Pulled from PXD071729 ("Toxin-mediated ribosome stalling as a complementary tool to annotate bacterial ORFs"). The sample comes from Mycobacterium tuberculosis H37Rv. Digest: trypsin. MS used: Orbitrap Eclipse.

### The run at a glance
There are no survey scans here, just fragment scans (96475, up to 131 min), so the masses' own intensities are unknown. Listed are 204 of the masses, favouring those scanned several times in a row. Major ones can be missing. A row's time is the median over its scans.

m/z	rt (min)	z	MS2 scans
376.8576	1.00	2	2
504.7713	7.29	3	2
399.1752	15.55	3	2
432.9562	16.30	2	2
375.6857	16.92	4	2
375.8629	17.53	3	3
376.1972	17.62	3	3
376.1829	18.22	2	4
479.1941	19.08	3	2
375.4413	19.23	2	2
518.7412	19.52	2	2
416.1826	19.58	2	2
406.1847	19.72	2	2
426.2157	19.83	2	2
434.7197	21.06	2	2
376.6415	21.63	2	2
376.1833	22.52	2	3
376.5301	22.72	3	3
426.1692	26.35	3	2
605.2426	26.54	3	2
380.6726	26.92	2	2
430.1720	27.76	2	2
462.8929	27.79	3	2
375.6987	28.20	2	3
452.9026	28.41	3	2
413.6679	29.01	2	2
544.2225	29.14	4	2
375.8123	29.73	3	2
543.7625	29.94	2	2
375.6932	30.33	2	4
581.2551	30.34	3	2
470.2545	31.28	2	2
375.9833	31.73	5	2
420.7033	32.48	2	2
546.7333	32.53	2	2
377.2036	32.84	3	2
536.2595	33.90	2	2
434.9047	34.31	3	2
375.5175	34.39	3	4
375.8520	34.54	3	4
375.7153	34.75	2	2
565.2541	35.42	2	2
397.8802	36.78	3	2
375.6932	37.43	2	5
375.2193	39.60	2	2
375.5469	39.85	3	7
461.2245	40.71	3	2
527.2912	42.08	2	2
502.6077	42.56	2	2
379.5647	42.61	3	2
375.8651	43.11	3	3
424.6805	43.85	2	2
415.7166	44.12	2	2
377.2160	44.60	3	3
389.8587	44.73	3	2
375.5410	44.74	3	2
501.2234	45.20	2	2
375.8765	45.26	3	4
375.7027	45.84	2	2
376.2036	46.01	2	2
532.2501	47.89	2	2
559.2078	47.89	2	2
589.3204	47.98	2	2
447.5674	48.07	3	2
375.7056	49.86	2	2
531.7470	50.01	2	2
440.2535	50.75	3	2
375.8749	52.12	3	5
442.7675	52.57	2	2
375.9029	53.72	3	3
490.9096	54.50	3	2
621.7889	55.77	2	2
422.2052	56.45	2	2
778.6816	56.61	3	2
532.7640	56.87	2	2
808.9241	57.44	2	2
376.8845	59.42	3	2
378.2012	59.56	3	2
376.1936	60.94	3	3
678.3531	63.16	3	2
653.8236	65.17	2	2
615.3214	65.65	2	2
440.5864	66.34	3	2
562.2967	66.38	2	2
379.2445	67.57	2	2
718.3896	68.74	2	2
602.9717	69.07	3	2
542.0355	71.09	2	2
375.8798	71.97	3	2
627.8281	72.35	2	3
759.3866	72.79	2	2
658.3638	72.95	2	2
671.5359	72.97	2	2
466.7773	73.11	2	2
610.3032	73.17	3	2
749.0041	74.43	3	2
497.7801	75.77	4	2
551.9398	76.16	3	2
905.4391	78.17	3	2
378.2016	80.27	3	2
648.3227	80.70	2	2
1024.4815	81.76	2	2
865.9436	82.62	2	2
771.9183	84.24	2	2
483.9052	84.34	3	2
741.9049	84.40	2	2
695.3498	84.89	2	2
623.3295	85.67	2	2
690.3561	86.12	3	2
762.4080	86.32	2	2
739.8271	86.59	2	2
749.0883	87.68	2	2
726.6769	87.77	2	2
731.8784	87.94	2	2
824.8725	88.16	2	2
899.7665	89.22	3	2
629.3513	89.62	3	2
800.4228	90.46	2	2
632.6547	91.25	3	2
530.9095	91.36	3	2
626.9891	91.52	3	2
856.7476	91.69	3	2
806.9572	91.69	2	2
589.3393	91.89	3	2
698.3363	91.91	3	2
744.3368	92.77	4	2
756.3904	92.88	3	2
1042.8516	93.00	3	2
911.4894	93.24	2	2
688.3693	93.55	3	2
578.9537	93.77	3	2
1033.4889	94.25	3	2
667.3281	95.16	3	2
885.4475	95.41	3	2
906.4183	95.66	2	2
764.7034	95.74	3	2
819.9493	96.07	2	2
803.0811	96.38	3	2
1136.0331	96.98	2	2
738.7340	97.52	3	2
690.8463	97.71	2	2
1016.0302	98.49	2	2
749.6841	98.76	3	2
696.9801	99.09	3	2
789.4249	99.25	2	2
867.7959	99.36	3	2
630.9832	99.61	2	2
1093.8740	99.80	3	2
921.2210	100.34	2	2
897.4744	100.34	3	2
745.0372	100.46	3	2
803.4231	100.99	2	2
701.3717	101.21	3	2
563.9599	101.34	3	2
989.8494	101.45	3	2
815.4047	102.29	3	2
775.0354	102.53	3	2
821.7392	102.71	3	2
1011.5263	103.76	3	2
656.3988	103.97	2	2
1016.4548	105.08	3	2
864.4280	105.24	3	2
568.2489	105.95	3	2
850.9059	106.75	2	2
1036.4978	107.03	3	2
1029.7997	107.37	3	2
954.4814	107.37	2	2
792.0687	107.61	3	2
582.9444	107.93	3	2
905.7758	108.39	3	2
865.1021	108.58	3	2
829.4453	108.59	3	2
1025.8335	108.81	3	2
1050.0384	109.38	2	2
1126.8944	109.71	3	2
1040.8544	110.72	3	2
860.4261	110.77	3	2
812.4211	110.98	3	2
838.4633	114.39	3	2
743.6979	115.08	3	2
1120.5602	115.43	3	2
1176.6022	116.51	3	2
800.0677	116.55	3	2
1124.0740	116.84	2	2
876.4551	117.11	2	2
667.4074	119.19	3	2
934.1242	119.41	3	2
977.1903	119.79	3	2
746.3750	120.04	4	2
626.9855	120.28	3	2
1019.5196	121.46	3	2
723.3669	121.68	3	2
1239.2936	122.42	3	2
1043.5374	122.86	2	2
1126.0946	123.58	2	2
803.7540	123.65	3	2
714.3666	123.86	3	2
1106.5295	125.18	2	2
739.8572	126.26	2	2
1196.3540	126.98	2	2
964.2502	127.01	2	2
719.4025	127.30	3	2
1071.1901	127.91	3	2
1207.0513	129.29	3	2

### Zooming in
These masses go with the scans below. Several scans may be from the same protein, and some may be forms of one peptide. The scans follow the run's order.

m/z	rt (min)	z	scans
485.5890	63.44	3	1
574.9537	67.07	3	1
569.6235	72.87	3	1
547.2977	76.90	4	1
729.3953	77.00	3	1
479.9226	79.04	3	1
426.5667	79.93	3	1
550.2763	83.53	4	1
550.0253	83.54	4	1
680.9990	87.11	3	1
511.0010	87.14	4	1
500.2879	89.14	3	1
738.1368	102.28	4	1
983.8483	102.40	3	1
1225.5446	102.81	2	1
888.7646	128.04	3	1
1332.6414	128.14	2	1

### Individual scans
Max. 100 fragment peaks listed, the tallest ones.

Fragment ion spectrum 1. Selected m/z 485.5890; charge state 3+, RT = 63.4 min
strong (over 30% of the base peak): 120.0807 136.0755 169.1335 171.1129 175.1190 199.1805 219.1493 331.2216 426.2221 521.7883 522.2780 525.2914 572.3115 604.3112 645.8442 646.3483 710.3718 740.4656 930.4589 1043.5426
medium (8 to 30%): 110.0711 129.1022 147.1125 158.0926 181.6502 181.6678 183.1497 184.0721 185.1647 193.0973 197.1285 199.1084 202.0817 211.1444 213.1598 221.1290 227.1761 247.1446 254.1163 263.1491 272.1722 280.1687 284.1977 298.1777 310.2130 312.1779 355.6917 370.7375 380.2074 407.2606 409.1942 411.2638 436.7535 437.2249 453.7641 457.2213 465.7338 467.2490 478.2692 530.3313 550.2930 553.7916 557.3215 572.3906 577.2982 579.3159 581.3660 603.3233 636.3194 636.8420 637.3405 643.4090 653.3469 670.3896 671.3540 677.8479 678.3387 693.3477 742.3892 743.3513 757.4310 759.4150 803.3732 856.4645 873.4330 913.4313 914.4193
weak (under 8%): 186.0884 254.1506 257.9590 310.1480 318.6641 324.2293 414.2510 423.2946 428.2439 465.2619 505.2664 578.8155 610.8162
What it could be:
1. VFTSM(+15.99)LAIEDRR as its M+1 isotope [very strong, 99%]
Protein: 2-oxoadipate dioxygenase/decarboxylase (Rv3292, P9WL01)
Fragment assignments: 175.12 y_1, 331.22 y_2, 759.42 y_6, 380.21 y_6(2+), 436.75 y_7(2+), 553.79 y_9(2+), 604.31 y_10(2+), 677.85 y_11(2+), 247.14 b_2, 158.09 y_1-17, 428.24 y_3-18, 671.35 y_5-17, 742.39 y_6-17, 521.79 y_9-64(2+), 572.31 y_10-64(2+), 645.84 y_11-64(2+), 219.15 a_2, 120.08 Imm-F, 646.35 y_11-64(2+) iso1

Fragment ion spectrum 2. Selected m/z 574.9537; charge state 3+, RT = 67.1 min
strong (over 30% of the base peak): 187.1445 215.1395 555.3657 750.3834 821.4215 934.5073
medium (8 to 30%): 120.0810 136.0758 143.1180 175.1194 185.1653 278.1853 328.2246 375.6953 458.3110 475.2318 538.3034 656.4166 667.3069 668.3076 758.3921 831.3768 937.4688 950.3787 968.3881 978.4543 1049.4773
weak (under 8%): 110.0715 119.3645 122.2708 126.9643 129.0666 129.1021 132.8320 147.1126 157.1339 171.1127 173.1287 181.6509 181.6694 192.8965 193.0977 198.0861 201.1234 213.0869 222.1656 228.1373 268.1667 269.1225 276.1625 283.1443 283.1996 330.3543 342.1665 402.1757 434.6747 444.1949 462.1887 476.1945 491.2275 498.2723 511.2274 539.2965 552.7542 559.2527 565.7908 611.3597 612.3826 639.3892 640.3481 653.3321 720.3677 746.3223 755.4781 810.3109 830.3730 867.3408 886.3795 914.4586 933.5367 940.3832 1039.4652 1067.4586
What it could be:
1. M(+15.99)FRDEDGTVTPGILR [very strong, 99%]
Protein: 2-oxoadipate dioxygenase/decarboxylase (Rv3292, P9WL01)
Fragment assignments: 175.12 y_1, 458.31 y_4, 555.37 y_5, 278.19 y_5(2+), 656.42 y_6, 755.48 y_7, 810.31 b_6, 867.34 b_7, 968.39 b_8, 1067.46 b_9, 639.39 y_6-17, 950.38 b_8-18, 940.38 a_8, 1039.47 a_9, 268.17 int PGI, 120.08 Imm-F
Apparently also in the isolation window: TILAPDYVTR, charge 2, m/z 574.82; its peaks: 215.14 b_2, 328.22 b_3, 538.30 y_4, 653.33 y_5, 750.38 y_6, 821.42 y_7, 934.51 y_8

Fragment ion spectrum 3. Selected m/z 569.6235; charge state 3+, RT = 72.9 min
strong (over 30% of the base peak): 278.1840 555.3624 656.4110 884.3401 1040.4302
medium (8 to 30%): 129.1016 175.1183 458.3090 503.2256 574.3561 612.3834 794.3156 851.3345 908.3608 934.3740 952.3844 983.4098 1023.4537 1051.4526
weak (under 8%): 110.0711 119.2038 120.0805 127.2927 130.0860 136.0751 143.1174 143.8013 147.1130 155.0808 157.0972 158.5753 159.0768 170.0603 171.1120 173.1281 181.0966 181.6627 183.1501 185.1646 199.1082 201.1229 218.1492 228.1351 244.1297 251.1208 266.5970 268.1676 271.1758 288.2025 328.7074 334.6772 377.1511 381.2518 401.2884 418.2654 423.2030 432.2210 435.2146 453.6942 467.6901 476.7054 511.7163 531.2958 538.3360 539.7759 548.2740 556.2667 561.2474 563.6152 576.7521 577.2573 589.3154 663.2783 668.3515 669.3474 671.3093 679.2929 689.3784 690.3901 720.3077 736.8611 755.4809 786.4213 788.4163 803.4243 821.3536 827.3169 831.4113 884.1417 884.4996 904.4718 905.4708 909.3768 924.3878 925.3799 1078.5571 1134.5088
Compared with scan 2, this peptide measures about 15.99 Da lighter. Shared peaks include that scan's y_1, y_4, y_5, y_5(2+), y_6 and y_7. Shifted by that mass: that scan's b_6 to 794.32, b_7 to 851.33, b_8 to 952.38, b_9 to 1051.45.
What it could be:
1. MFRDEDGTVTPGILR [very strong, 99%]
Protein: 2-oxoadipate dioxygenase/decarboxylase (Rv3292, P9WL01)
Fragment assignments: 175.12 y_1, 288.20 y_2, 401.29 y_3, 458.31 y_4, 555.36 y_5, 278.18 y_5(2+), 656.41 y_6, 328.71 y_6(2+), 755.48 y_7, 788.42 y_14(2+), 435.21 b_3, 679.29 b_5, 794.32 b_6, 851.33 b_7, 952.38 b_8, 1051.45 b_9, 576.75 b_10(2+), 271.18 y_2-17, 538.34 y_5-17, 934.37 b_8-18, 467.69 b_8-18(2+), 251.12 a_2, 924.39 a_8, 1023.45 a_9, 563.62 p-18(3+), 143.12 int GI-28, 155.08 int PG, 159.08 int GT, 171.11 int GI, 173.13 int TV-28, 181.10 int TP-18, 199.11 int TP, 201.12 int TV, 268.17 int PGI, 381.25 int PGIL, 120.08 Imm-F, 577.26 b_10(2+) iso1

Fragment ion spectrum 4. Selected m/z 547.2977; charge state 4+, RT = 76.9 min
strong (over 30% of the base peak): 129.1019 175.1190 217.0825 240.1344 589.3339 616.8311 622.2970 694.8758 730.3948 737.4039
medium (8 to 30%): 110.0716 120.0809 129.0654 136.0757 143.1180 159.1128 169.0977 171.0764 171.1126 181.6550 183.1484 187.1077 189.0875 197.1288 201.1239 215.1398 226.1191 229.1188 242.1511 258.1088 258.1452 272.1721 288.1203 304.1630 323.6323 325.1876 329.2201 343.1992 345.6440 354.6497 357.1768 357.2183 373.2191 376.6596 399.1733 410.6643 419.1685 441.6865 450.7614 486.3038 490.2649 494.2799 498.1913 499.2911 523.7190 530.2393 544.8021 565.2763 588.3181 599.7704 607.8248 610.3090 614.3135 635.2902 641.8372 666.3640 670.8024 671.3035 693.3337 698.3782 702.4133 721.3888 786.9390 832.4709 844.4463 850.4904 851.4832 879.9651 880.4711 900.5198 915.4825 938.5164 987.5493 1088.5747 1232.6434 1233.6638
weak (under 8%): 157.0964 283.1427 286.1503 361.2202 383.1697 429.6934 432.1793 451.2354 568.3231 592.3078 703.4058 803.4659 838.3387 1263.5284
What it could be:
1. VSAVAADIAGVGSTHINHLTPR [very strong, 99%]
Protein: 2-oxoadipate dioxygenase/decarboxylase (Rv3292, P9WL01)
Fragment assignments: 175.12 y_1, 272.17 y_2, 373.22 y_3, 486.30 y_4, 737.40 y_6, 850.49 y_7, 987.55 y_8, 494.28 y_8(2+), 544.80 y_9(2+), 588.32 y_10(2+), 1232.64 y_11, 616.83 y_11(2+), 666.36 y_12(2+), 694.88 y_13(2+), 730.39 y_14(2+), 786.94 y_15(2+), 844.45 y_16(2+), 879.97 y_17(2+), 915.48 y_18(2+), 187.11 b_2, 258.15 b_3, 357.22 b_4, 499.29 b_6, 614.31 b_7, 832.47 y_7-18, 607.82 y_11-18(2+), 721.39 y_14-18(2+), 169.10 b_2-18, 240.13 b_3-18, 159.11 a_2, 329.22 a_4, 129.07 int AG, 129.10 int GV-28, 143.12 int AV-28, 157.10 int GV, 171.08 int ST-18, 171.11 int AV, 189.09 int ST, 197.13 int LT-18, 201.12 int DI-28, 215.14 int LT, 229.12 int DI, 242.15 int AVA, 258.11 int AAD, 357.18 int VAAD, 383.17 int GSTH, 110.07 Imm-H, 880.47 y_17(2+) iso1

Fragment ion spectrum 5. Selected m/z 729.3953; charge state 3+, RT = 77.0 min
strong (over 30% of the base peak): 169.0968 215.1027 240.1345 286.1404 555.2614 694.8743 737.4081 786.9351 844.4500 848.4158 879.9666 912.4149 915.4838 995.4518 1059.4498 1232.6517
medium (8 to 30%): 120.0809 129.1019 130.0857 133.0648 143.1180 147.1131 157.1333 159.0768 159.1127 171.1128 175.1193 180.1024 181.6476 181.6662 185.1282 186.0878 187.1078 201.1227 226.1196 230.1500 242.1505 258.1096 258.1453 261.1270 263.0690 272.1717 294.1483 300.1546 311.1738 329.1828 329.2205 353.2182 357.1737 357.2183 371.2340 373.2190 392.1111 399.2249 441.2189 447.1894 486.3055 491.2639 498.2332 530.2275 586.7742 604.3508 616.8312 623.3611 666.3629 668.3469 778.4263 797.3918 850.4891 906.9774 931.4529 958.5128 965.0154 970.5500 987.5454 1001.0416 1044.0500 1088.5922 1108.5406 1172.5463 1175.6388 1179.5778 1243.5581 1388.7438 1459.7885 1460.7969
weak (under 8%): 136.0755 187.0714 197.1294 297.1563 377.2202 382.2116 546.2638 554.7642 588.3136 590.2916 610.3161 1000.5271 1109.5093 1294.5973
Same neutral mass as scan 4, in a different charge state and at about the same time. Recurring here: scan 4's y_11, y_11(2+), y_12(2+), y_13(2+), y_15(2+), y_16(2+), y_17(2+) and y_18(2+).
What it could be:
1. VSAVAADIAGVGSTHINHLTPR [very strong, 99%]
Protein: 2-oxoadipate dioxygenase/decarboxylase (Rv3292, P9WL01)
Fragment assignments: 175.12 y_1, 272.17 y_2, 373.22 y_3, 486.31 y_4, 623.36 y_5, 737.41 y_6, 850.49 y_7, 987.55 y_8, 1088.59 y_9, 1175.64 y_10, 588.31 y_10(2+), 1232.65 y_11, 616.83 y_11(2+), 666.36 y_12(2+), 1388.74 y_13, 694.87 y_13(2+), 1459.79 y_14, 786.94 y_15(2+), 844.45 y_16(2+), 879.97 y_17(2+), 915.48 y_18(2+), 965.02 y_19(2+), 1000.53 y_20(2+), 1044.05 y_21(2+), 187.11 b_2, 258.15 b_3, 357.22 b_4, 778.43 y_15-17(2+), 906.98 y_18-17(2+), 169.10 b_2-18, 240.13 b_3-18, 159.11 a_2, 230.15 a_3, 329.22 a_4, 242.15 int AVA, 258.11 int AAD, 300.15 int ADI, 329.18 int SAVA, 1460.80 y_14 iso1
Apparently also in the isolation window: VDALM(+15.99)DEINFM(+15.99)K, charge 2, m/z 729.34; its peaks: 147.11 y_1, 215.10 b_2, 286.14 b_3, 294.15 y_2, 399.22 b_4, 441.22 y_3, 546.26 b_5, 555.26 y_4, 668.35 y_5, 797.39 y_6, 912.41 y_7, 1059.45 y_8

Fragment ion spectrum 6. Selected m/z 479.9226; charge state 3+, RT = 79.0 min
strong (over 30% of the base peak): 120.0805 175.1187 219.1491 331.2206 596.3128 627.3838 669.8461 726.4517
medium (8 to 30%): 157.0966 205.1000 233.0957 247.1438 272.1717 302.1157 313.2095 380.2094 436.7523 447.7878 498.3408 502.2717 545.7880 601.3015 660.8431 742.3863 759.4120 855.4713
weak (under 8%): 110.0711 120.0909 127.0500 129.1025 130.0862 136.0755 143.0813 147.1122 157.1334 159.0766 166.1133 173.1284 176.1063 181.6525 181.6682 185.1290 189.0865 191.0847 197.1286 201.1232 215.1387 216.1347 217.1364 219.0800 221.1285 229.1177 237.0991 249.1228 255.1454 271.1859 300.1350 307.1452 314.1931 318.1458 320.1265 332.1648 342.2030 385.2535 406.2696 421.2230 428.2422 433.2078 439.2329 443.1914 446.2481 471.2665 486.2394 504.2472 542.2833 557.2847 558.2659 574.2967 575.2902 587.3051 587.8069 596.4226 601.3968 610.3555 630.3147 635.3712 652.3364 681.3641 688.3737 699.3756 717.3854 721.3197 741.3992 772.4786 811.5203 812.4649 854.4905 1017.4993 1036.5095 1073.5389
What it could be:
1. VFTSMLAIEDRR [very strong, 99%]
Protein: 2-oxoadipate dioxygenase/decarboxylase (Rv3292, P9WL01)
Fragment assignments: 175.12 y_1, 331.22 y_2, 166.11 y_2(2+), 446.25 y_3, 575.29 y_4, 688.37 y_5, 759.41 y_6, 380.21 y_6(2+), 436.75 y_7(2+), 502.27 y_8(2+), 545.79 y_9(2+), 596.31 y_10(2+), 669.85 y_11(2+), 247.14 b_2, 313.21 y_2-18, 314.19 y_2-17, 557.28 y_4-18, 558.27 y_4-17, 741.40 y_6-18, 742.39 y_6-17, 854.49 y_7-18, 855.47 y_7-17, 1073.54 y_9-17, 587.31 y_10-18(2+), 660.84 y_11-18(2+), 219.15 a_2, 157.13 int LA-28, 185.13 int LA, 189.09 int TS, 191.08 int SM-28, 219.08 int SM, 221.13 int FT-28, 249.12 int FT, 302.12 int TSM-18, 320.13 int TSM, 120.08 Imm-F, 587.81 y_10-18(2+) iso1
Apparently also in the isolation window: TMVELLPR, charge 2, m/z 479.77; its peaks: 233.10 b_2, 272.17 y_2, 332.16 b_3, 385.25 y_3, 498.34 y_4, 627.38 y_5, 726.45 y_6

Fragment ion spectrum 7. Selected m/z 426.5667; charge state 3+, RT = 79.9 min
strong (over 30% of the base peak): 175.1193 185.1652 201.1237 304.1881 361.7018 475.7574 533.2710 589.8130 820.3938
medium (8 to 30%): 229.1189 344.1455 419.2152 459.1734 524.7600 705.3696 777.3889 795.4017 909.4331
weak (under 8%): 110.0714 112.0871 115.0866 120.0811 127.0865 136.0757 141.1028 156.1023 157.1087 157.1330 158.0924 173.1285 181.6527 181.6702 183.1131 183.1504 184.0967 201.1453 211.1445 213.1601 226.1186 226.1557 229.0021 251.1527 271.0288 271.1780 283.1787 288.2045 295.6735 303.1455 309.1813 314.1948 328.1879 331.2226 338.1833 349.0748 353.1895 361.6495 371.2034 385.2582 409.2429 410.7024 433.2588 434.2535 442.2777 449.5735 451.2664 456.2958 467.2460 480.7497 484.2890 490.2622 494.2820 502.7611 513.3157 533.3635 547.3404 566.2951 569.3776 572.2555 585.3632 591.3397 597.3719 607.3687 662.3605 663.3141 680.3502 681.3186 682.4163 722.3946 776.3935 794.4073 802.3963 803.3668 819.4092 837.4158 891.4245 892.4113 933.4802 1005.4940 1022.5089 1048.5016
What it could be:
1. VLDIDDLYRR [very strong, 99%]
Protein: 2-oxoadipate dioxygenase/decarboxylase (Rv3292, P9WL01)
Fragment assignments: 175.12 y_1, 331.22 y_2, 494.28 y_3, 607.37 y_4, 304.19 y_4(2+), 722.39 y_5, 361.70 y_5(2+), 837.42 y_6, 419.22 y_6(2+), 475.76 y_7(2+), 533.27 y_8(2+), 589.81 y_9(2+), 213.16 b_2, 328.19 b_3, 157.11 y_1-18, 158.09 y_1-17, 314.19 y_2-17, 295.67 y_4-17(2+), 705.37 y_5-17, 353.19 y_5-17(2+), 819.41 y_6-18, 820.39 y_6-17, 410.70 y_6-17(2+), 933.48 y_7-17, 467.25 y_7-17(2+), 1048.50 y_8-17, 524.76 y_8-17(2+), 185.17 a_2, 229.12 int LD, 344.15 int DID, 433.26 int LYR, 459.17 int DIDD, 112.09 Imm-R-17, 136.08 Imm-Y
Apparently also in the isolation window: SLLHTPLAGPLR, charge 3, m/z 425.59; its peaks: 201.12 b_2, 288.20 y_2, 385.26 y_3, 442.28 y_4, 451.27 b_4, 513.32 y_5

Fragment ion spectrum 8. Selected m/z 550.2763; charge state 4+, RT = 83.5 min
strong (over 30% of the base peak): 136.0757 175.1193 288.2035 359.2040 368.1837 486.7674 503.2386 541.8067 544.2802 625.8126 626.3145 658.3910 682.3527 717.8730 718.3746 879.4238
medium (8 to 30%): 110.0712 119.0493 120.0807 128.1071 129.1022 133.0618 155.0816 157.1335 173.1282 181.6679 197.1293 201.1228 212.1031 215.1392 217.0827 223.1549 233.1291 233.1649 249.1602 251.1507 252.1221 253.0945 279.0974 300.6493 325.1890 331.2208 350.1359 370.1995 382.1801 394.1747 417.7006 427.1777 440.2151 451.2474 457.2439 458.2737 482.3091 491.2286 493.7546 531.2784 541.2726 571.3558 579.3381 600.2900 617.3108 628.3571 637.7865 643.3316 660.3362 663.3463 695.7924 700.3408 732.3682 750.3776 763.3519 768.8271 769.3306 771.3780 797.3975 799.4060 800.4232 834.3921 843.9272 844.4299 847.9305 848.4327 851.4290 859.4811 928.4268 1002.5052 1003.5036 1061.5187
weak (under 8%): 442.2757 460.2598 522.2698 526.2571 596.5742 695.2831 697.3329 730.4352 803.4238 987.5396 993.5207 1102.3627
What it could be:
1. HIHDPYALYDALAQEERR as its M+1 isotope [very strong, 99%]
Protein: 2-oxoadipate dioxygenase/decarboxylase (Rv3292, P9WL01)
Fragment assignments: 175.12 y_1, 331.22 y_2, 460.26 y_3, 451.25 y_7(2+), 486.77 y_8(2+), 544.28 y_9(2+), 625.81 y_10(2+), 682.35 y_11(2+), 717.87 y_12(2+), 799.41 y_13(2+), 847.93 y_14(2+), 251.15 b_2, 503.24 b_4, 252.12 b_4(2+), 600.29 b_5, 300.65 b_5(2+), 763.35 b_6, 382.18 b_6(2+), 834.39 b_7, 417.70 b_7(2+), 700.34 y_5-17, 771.38 y_6-17, 370.20 b_3-18, 223.15 a_2, 253.09 int HD, 279.10 int YD, 350.14 int YDA, 110.07 Imm-H, 136.08 Imm-Y, 626.31 y_10(2+) iso1, 718.37 y_12(2+) iso1, 848.43 y_14(2+) iso1

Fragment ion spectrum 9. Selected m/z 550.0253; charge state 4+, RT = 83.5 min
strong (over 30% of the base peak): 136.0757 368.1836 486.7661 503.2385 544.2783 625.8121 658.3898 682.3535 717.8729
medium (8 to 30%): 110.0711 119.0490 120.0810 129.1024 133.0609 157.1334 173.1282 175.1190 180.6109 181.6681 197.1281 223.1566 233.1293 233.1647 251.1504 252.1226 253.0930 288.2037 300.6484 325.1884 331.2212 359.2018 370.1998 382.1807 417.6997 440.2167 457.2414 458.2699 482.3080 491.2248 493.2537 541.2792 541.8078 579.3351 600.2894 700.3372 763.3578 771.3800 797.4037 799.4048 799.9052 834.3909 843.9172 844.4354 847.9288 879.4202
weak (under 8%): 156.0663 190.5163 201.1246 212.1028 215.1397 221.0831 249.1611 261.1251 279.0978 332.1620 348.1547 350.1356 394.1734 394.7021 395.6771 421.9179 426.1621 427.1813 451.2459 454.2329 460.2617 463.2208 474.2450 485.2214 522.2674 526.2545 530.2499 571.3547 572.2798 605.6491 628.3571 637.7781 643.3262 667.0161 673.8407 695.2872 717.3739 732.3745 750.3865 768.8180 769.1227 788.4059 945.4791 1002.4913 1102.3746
What it could be:
1. HIHDPYALYDALAQEERR [very strong, 99%]
Protein: 2-oxoadipate dioxygenase/decarboxylase (Rv3292, P9WL01)
Fragment assignments: 175.12 y_1, 331.22 y_2, 460.26 y_3, 717.37 y_5, 788.41 y_6, 394.70 y_6(2+), 451.25 y_7(2+), 486.77 y_8(2+), 544.28 y_9(2+), 625.81 y_10(2+), 682.35 y_11(2+), 717.87 y_12(2+), 799.40 y_13(2+), 847.93 y_14(2+), 251.15 b_2, 503.24 b_4, 252.12 b_4(2+), 600.29 b_5, 300.65 b_5(2+), 763.36 b_6, 382.18 b_6(2+), 834.39 b_7, 417.70 b_7(2+), 474.25 b_8(2+), 572.28 y_4-17, 700.34 y_5-17, 771.38 y_6-17, 673.84 y_11-17(2+), 370.20 b_3-18, 485.22 b_4-18, 223.16 a_2, 233.13 int PY-28, 253.09 int HD, 261.13 int PY, 279.10 int YD, 332.16 int PYA, 350.14 int YDA, 463.22 int ALYD, 110.07 Imm-H, 136.08 Imm-Y, 799.91 y_13(2+) iso1
Apparently also in the isolation window: RTYELSEISIVPSR, charge 3, m/z 550.63; its peaks: 359.20 y_3, 458.27 y_4, 571.35 y_5, 658.39 y_6, 879.42 b_7

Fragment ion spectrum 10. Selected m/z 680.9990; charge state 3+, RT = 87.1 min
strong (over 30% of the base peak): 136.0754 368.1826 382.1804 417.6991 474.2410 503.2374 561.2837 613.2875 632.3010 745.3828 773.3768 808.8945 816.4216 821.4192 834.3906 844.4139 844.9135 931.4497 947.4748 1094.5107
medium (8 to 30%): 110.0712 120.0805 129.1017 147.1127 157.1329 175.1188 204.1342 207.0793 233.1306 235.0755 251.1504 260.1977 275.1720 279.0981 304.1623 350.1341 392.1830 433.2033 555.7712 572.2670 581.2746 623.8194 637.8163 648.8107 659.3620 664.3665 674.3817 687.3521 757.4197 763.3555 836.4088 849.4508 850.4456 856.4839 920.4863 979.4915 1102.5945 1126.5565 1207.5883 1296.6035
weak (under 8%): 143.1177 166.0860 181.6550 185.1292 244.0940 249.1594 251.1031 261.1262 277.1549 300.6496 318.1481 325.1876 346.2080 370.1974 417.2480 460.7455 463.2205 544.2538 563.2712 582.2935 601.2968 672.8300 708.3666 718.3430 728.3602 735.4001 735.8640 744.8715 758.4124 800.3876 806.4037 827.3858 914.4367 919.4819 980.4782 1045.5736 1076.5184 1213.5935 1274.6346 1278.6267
Compared with scan 9, this peptide measures about 156.10 Da lighter. The peaks in common include scan 9's b_4, b_5(2+), b_6, b_6(2+), b_7, b_7(2+), b_8(2+) and y_1. Shifted by that mass: scan 9's y_3 to 304.16 (y_2 here), y_6 to 632.30 (y_5 here).
What it could be:
1. HIHDPYALYDALAQEER [very strong, 99%]
Protein: 2-oxoadipate dioxygenase/decarboxylase (Rv3292, P9WL01)
Fragment assignments: 175.12 y_1, 304.16 y_2, 433.20 y_3, 632.30 y_5, 745.38 y_6, 816.42 y_7, 931.45 y_8, 1094.51 y_9, 1207.59 y_10, 1278.63 y_11, 827.39 y_14(2+), 251.15 b_2, 503.24 b_4, 300.65 b_5(2+), 763.36 b_6, 382.18 b_6(2+), 834.39 b_7, 417.70 b_7(2+), 947.47 b_8, 474.24 b_8(2+), 555.77 b_9(2+), 613.29 b_10(2+), 1296.60 b_11, 648.81 b_11(2+), 728.36 y_6-17, 370.20 b_3-18, 919.48 a_8, 157.13 int AL-28, 185.13 int AL, 233.13 int PY-28, 249.16 int LY-28, 251.10 int YD-28, 261.13 int PY, 277.15 int LY, 279.10 int YD, 350.13 int YDA, 392.18 int LYD, 463.22 int ALYD, 110.07 Imm-H, 136.08 Imm-Y
Apparently also in the isolation window: INHVHTGGNSSGIVDGAALVM(+15.99)IGSAAAGK, charge 4, m/z 680.85; its peaks: 147.11 y_1, 204.13 y_2, 275.17 y_3, 346.21 y_4, 417.25 y_5, 674.38 y_8, 821.42 y_9, 920.49 y_10

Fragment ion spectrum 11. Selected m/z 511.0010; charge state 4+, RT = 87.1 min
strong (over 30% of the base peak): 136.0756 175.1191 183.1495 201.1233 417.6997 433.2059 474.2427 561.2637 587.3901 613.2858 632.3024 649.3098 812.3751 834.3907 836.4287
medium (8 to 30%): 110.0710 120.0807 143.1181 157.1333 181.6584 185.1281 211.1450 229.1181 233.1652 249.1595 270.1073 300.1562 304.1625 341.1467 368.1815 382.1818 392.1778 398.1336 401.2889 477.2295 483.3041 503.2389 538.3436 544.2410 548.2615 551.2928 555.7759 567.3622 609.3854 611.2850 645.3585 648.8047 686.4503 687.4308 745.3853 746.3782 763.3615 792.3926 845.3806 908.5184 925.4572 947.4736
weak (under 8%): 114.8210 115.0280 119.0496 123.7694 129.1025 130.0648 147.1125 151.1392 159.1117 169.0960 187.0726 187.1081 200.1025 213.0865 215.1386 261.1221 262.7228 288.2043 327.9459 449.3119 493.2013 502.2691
The same neutral mass as scan 10, at another charge and at about the same time. The peaks in common include that scan's b_9(2+), b_10(2+), b_11(2+), y_1, y_2, y_3, y_5 and y_6.
What it could be:
1. HIHDPYALYDALAQEER [very strong, 99%]
Protein: 2-oxoadipate dioxygenase/decarboxylase (Rv3292, P9WL01)
Fragment assignments: 175.12 y_1, 304.16 y_2, 433.21 y_3, 561.26 y_4, 632.30 y_5, 745.39 y_6, 503.24 b_4, 763.36 b_6, 382.18 b_6(2+), 834.39 b_7, 417.70 b_7(2+), 947.47 b_8, 474.24 b_8(2+), 555.78 b_9(2+), 613.29 b_10(2+), 648.80 b_11(2+), 544.24 y_4-17, 157.13 int AL-28, 185.13 int AL, 187.07 int DA, 200.10 int AQ, 213.09 int DP, 261.12 int PY, 300.16 int DAL, 110.07 Imm-H, 136.08 Imm-Y

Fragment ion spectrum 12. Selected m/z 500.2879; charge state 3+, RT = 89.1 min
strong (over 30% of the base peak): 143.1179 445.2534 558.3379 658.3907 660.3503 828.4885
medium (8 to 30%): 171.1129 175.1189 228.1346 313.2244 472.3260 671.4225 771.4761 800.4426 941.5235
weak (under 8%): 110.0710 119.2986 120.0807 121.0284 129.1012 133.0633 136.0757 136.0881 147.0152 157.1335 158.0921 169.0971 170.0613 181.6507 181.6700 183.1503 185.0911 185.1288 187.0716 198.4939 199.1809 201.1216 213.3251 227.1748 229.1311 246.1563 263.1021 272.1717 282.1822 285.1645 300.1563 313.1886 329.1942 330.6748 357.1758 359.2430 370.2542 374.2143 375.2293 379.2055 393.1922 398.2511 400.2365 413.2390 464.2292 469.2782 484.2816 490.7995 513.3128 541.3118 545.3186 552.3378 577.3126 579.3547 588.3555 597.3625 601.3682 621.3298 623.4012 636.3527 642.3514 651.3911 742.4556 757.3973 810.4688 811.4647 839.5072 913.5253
What it could be:
1. RQLFDPALLAQAR [very strong, 99%]
Protein: 2-oxoadipate dioxygenase/decarboxylase (Rv3292, P9WL01)
Fragment assignments: 175.12 y_1, 246.16 y_2, 374.21 y_3, 445.25 y_4, 558.34 y_5, 671.42 y_6, 742.46 y_7, 839.51 y_8, 285.16 b_2, 398.25 b_3, 545.32 b_4, 660.35 b_5, 330.67 b_5(2+), 757.40 b_6, 379.21 b_6(2+), 941.52 b_8, 158.09 y_1-17, 229.13 y_2-17, 541.31 y_5-17, 370.25 a_3, 913.53 a_8, 282.18 int PAL, 313.19 int LAQ, 120.08 Imm-F
Apparently also in the isolation window: AVGIGELLAR, charge 2, m/z 499.80; its peaks: 171.11 b_2, 228.13 b_3, 359.24 y_3, 472.33 y_4, 601.37 y_5, 658.39 y_6, 771.48 y_7, 828.49 y_8

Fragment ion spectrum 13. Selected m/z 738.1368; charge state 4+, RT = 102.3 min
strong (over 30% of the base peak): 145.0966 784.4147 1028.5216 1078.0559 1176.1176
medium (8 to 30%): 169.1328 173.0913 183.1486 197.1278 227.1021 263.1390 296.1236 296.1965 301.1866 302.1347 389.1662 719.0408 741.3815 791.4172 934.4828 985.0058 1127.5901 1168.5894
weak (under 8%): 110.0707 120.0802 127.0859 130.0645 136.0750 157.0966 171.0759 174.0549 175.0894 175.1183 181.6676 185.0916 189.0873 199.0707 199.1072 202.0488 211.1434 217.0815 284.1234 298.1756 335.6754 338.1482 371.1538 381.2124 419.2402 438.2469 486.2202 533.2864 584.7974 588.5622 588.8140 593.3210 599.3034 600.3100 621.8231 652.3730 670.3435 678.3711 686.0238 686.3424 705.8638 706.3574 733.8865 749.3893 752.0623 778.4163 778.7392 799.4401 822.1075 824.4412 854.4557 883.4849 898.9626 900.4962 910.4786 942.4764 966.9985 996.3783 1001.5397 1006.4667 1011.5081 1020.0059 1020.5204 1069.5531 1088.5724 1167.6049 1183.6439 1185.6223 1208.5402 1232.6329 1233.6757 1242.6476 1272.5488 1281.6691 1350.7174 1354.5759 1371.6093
What it could be:
1. TAESPIPVVSTAFRPIDANELAHNPFR [very strong, 99%]
Protein: 2-oxoadipate dioxygenase/decarboxylase (Rv3292, P9WL01)
Fragment assignments: 175.12 y_1, 419.24 y_3, 533.29 y_4, 670.34 y_5, 335.68 y_5(2+), 741.38 y_6, 854.46 y_7, 1168.59 y_10, 584.80 y_10(2+), 898.96 y_15(2+), 934.48 y_16(2+), 985.01 y_17(2+), 1028.52 y_18(2+), 686.02 y_18(3+), 1078.06 y_19(2+), 719.04 y_19(3+), 1127.59 y_20(2+), 752.06 y_20(3+), 1176.12 y_21(2+), 784.41 y_21(3+), 822.11 y_22(3+), 173.09 b_2, 302.13 b_3, 389.17 b_4, 486.22 b_5, 599.30 b_6, 1020.01 y_18-17(2+), 1167.60 y_21-17(2+), 284.12 b_3-18, 371.15 b_4-18, 145.10 a_2, 733.89 p-17(4+), 157.10 int SP-28, 169.13 int PV-28, 171.08 int ST-18, 183.15 int PI-28, 185.09 int SP, 189.09 int ST, 197.13 int PV, 199.07 int ES-18, 211.14 int PI, 217.08 int ES, 296.20 int PVV, 298.18 int SPI, 110.07 Imm-H, 120.08 Imm-F

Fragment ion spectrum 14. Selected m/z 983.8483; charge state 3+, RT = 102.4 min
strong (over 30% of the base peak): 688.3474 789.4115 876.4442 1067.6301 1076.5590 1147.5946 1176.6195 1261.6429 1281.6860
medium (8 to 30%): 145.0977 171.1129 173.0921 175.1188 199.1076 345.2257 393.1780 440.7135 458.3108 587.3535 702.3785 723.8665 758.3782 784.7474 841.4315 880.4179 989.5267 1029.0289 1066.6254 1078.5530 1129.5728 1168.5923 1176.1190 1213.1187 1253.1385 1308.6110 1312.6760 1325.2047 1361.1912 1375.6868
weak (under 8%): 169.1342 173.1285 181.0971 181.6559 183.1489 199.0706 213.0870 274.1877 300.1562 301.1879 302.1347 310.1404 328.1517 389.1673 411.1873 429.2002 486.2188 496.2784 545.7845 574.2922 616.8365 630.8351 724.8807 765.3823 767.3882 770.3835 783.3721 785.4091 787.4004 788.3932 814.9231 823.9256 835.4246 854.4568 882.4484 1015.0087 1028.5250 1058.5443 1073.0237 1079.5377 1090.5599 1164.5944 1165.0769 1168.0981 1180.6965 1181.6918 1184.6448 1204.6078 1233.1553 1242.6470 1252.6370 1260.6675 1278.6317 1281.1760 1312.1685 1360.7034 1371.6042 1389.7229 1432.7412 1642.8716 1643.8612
Same neutral mass as scan 13, at another charge and at about the same time. Shared peaks include that scan's b_3, b_4, b_5, y_1, y_7, y_10, y_18(2+) and y_21(2+).
What it could be:
1. TAESPIPVVSTAFRPIDANELAHNPFR [strong, 90%]
Protein: 2-oxoadipate dioxygenase/decarboxylase (Rv3292, P9WL01)
Fragment assignments: 175.12 y_1, 854.46 y_7, 1168.59 y_10, 1028.53 y_18(2+), 1176.12 y_21(2+), 1281.18 y_23(2+), 173.09 b_2, 302.13 b_3, 389.17 b_4, 486.22 b_5, 1079.54 y_9-18, 145.10 a_2

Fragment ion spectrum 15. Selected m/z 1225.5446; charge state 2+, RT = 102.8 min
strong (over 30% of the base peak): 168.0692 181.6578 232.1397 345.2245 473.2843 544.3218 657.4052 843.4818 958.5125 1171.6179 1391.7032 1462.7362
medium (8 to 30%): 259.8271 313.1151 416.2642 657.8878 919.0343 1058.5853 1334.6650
What it could be:
1. DSQTGDGPDDAGYNVDWLAGAIGR [very strong, 99%]
Protein: 2-oxoadipate dioxygenase/decarboxylase (Rv3292, P9WL01)
Fragment assignments: 232.14 y_2, 345.22 y_3, 416.26 y_4, 473.28 y_5, 544.32 y_6, 657.41 y_7, 843.48 y_8, 958.51 y_9, 1171.62 y_11, 1334.67 y_12, 1391.70 y_13, 1462.74 y_14, 313.12 b_3-18

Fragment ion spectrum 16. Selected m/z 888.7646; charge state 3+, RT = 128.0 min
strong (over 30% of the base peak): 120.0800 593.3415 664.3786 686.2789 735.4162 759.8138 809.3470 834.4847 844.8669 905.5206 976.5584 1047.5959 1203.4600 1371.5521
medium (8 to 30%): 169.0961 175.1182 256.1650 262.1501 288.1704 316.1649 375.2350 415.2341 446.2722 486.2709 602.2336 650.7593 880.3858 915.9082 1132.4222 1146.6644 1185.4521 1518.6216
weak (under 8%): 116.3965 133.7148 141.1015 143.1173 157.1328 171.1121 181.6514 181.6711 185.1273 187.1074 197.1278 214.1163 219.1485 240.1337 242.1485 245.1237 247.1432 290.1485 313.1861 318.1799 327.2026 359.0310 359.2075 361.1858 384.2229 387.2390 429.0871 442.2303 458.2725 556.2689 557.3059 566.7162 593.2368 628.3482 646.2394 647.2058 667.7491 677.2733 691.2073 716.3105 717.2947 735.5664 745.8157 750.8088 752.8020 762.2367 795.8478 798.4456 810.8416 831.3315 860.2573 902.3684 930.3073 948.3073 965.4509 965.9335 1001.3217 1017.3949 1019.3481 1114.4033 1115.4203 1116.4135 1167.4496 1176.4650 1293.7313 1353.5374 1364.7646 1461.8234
What it could be:
1. AIAADGGC(+57.02)DADDAPAFVAAAVAAFALSR [very strong, 99%]
Protein: 2-oxoadipate dioxygenase/decarboxylase (Rv3292, P9WL01)
Fragment assignments: 175.12 y_1, 262.15 y_2, 375.24 y_3, 446.27 y_4, 593.34 y_5, 664.38 y_6, 735.42 y_7, 834.48 y_8, 905.52 y_9, 976.56 y_10, 1047.60 y_11, 1146.66 y_12, 1293.73 y_13, 1364.76 y_14, 1461.82 y_15, 185.13 b_2, 256.17 b_3, 327.20 b_4, 442.23 b_5, 556.27 b_7, 716.31 b_8, 831.33 b_9, 902.37 b_10, 1017.39 b_11, 1132.42 b_12, 1203.46 b_13, 1371.55 b_15, 1518.62 b_16, 245.12 y_2-17, 288.17 y_5-18(2+), 359.21 y_7-18(2+), 1114.40 b_12-18, 1185.45 b_13-18, 1353.54 b_15-18, 157.13 a_2, 141.10 int AP-28, 143.12 int VA-28, 169.10 int AP, 171.11 int VA, 219.15 int FV-28, 240.13 int APA, 242.15 int VAA, 247.14 int FV, 290.15 int AAF, 313.19 int VAAA, 316.16 int PAF, 318.18 int AFV, 361.19 int AAFA, 415.23 int PAFV, 486.27 int PAFVA, 557.31 int PAFVAA, 120.08 Imm-F

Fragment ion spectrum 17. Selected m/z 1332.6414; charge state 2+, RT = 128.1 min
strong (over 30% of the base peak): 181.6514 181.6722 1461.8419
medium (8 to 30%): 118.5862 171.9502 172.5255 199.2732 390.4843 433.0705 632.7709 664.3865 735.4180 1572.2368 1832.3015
Same neutral mass as scan 16, at another charge and at about the same time. Shared peaks include that scan's y_6, y_7 and y_15.
What it could be:
1. AIAADGGC(+57.02)DADDAPAFVAAAVAAFALSR [weak, 60%]
2. something else [weak, 40%]
Protein: 2-oxoadipate dioxygenase/decarboxylase (Rv3292, P9WL01), if the peptide is right
Fragment assignments: 664.39 y_6, 735.42 y_7, 1461.84 y_15

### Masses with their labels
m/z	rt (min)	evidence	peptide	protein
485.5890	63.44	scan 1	VFTSM(+15.99)LAIEDRR as its M+1 isotope	Rv3292
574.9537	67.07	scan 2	M(+15.99)FRDEDGTVTPGILR	Rv3292
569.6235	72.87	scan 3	MFRDEDGTVTPGILR	Rv3292
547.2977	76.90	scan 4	VSAVAADIAGVGSTHINHLTPR	Rv3292
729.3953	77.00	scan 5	VSAVAADIAGVGSTHINHLTPR	Rv3292
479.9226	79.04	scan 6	VFTSMLAIEDRR	Rv3292
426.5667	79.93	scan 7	VLDIDDLYRR	Rv3292
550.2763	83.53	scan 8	HIHDPYALYDALAQEERR as its M+1 isotope	Rv3292
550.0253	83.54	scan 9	HIHDPYALYDALAQEERR	Rv3292
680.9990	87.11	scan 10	HIHDPYALYDALAQEER	Rv3292
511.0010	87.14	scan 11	HIHDPYALYDALAQEER	Rv3292
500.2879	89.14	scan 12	RQLFDPALLAQAR	Rv3292
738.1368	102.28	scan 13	TAESPIPVVSTAFRPIDANELAHNPFR	Rv3292
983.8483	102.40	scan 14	TAESPIPVVSTAFRPIDANELAHNPFR	Rv3292
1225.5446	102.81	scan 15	DSQTGDGPDDAGYNVDWLAGAIGR	Rv3292
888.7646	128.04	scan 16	AIAADGGC(+57.02)DADDAPAFVAAAVAAFALSR	Rv3292
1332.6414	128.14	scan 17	AIAADGGC(+57.02)DADDAPAFVAAAVAAFALSR (uncertain)	Rv3292, if the peptide is right

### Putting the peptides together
- Scans 1, 2, 3, 4, 5, 6, 7, 8, 9, 10, 11, 12, 13, 14, 15 and 16: 10 peptides of 2-oxoadipate dioxygenase/decarboxylase (Rv3292, P9WL01). These scans cover residues 99-137, 154-194, 208-239, 277-291 and 374-415 of its 415 residues. Scan 17 may belong here too.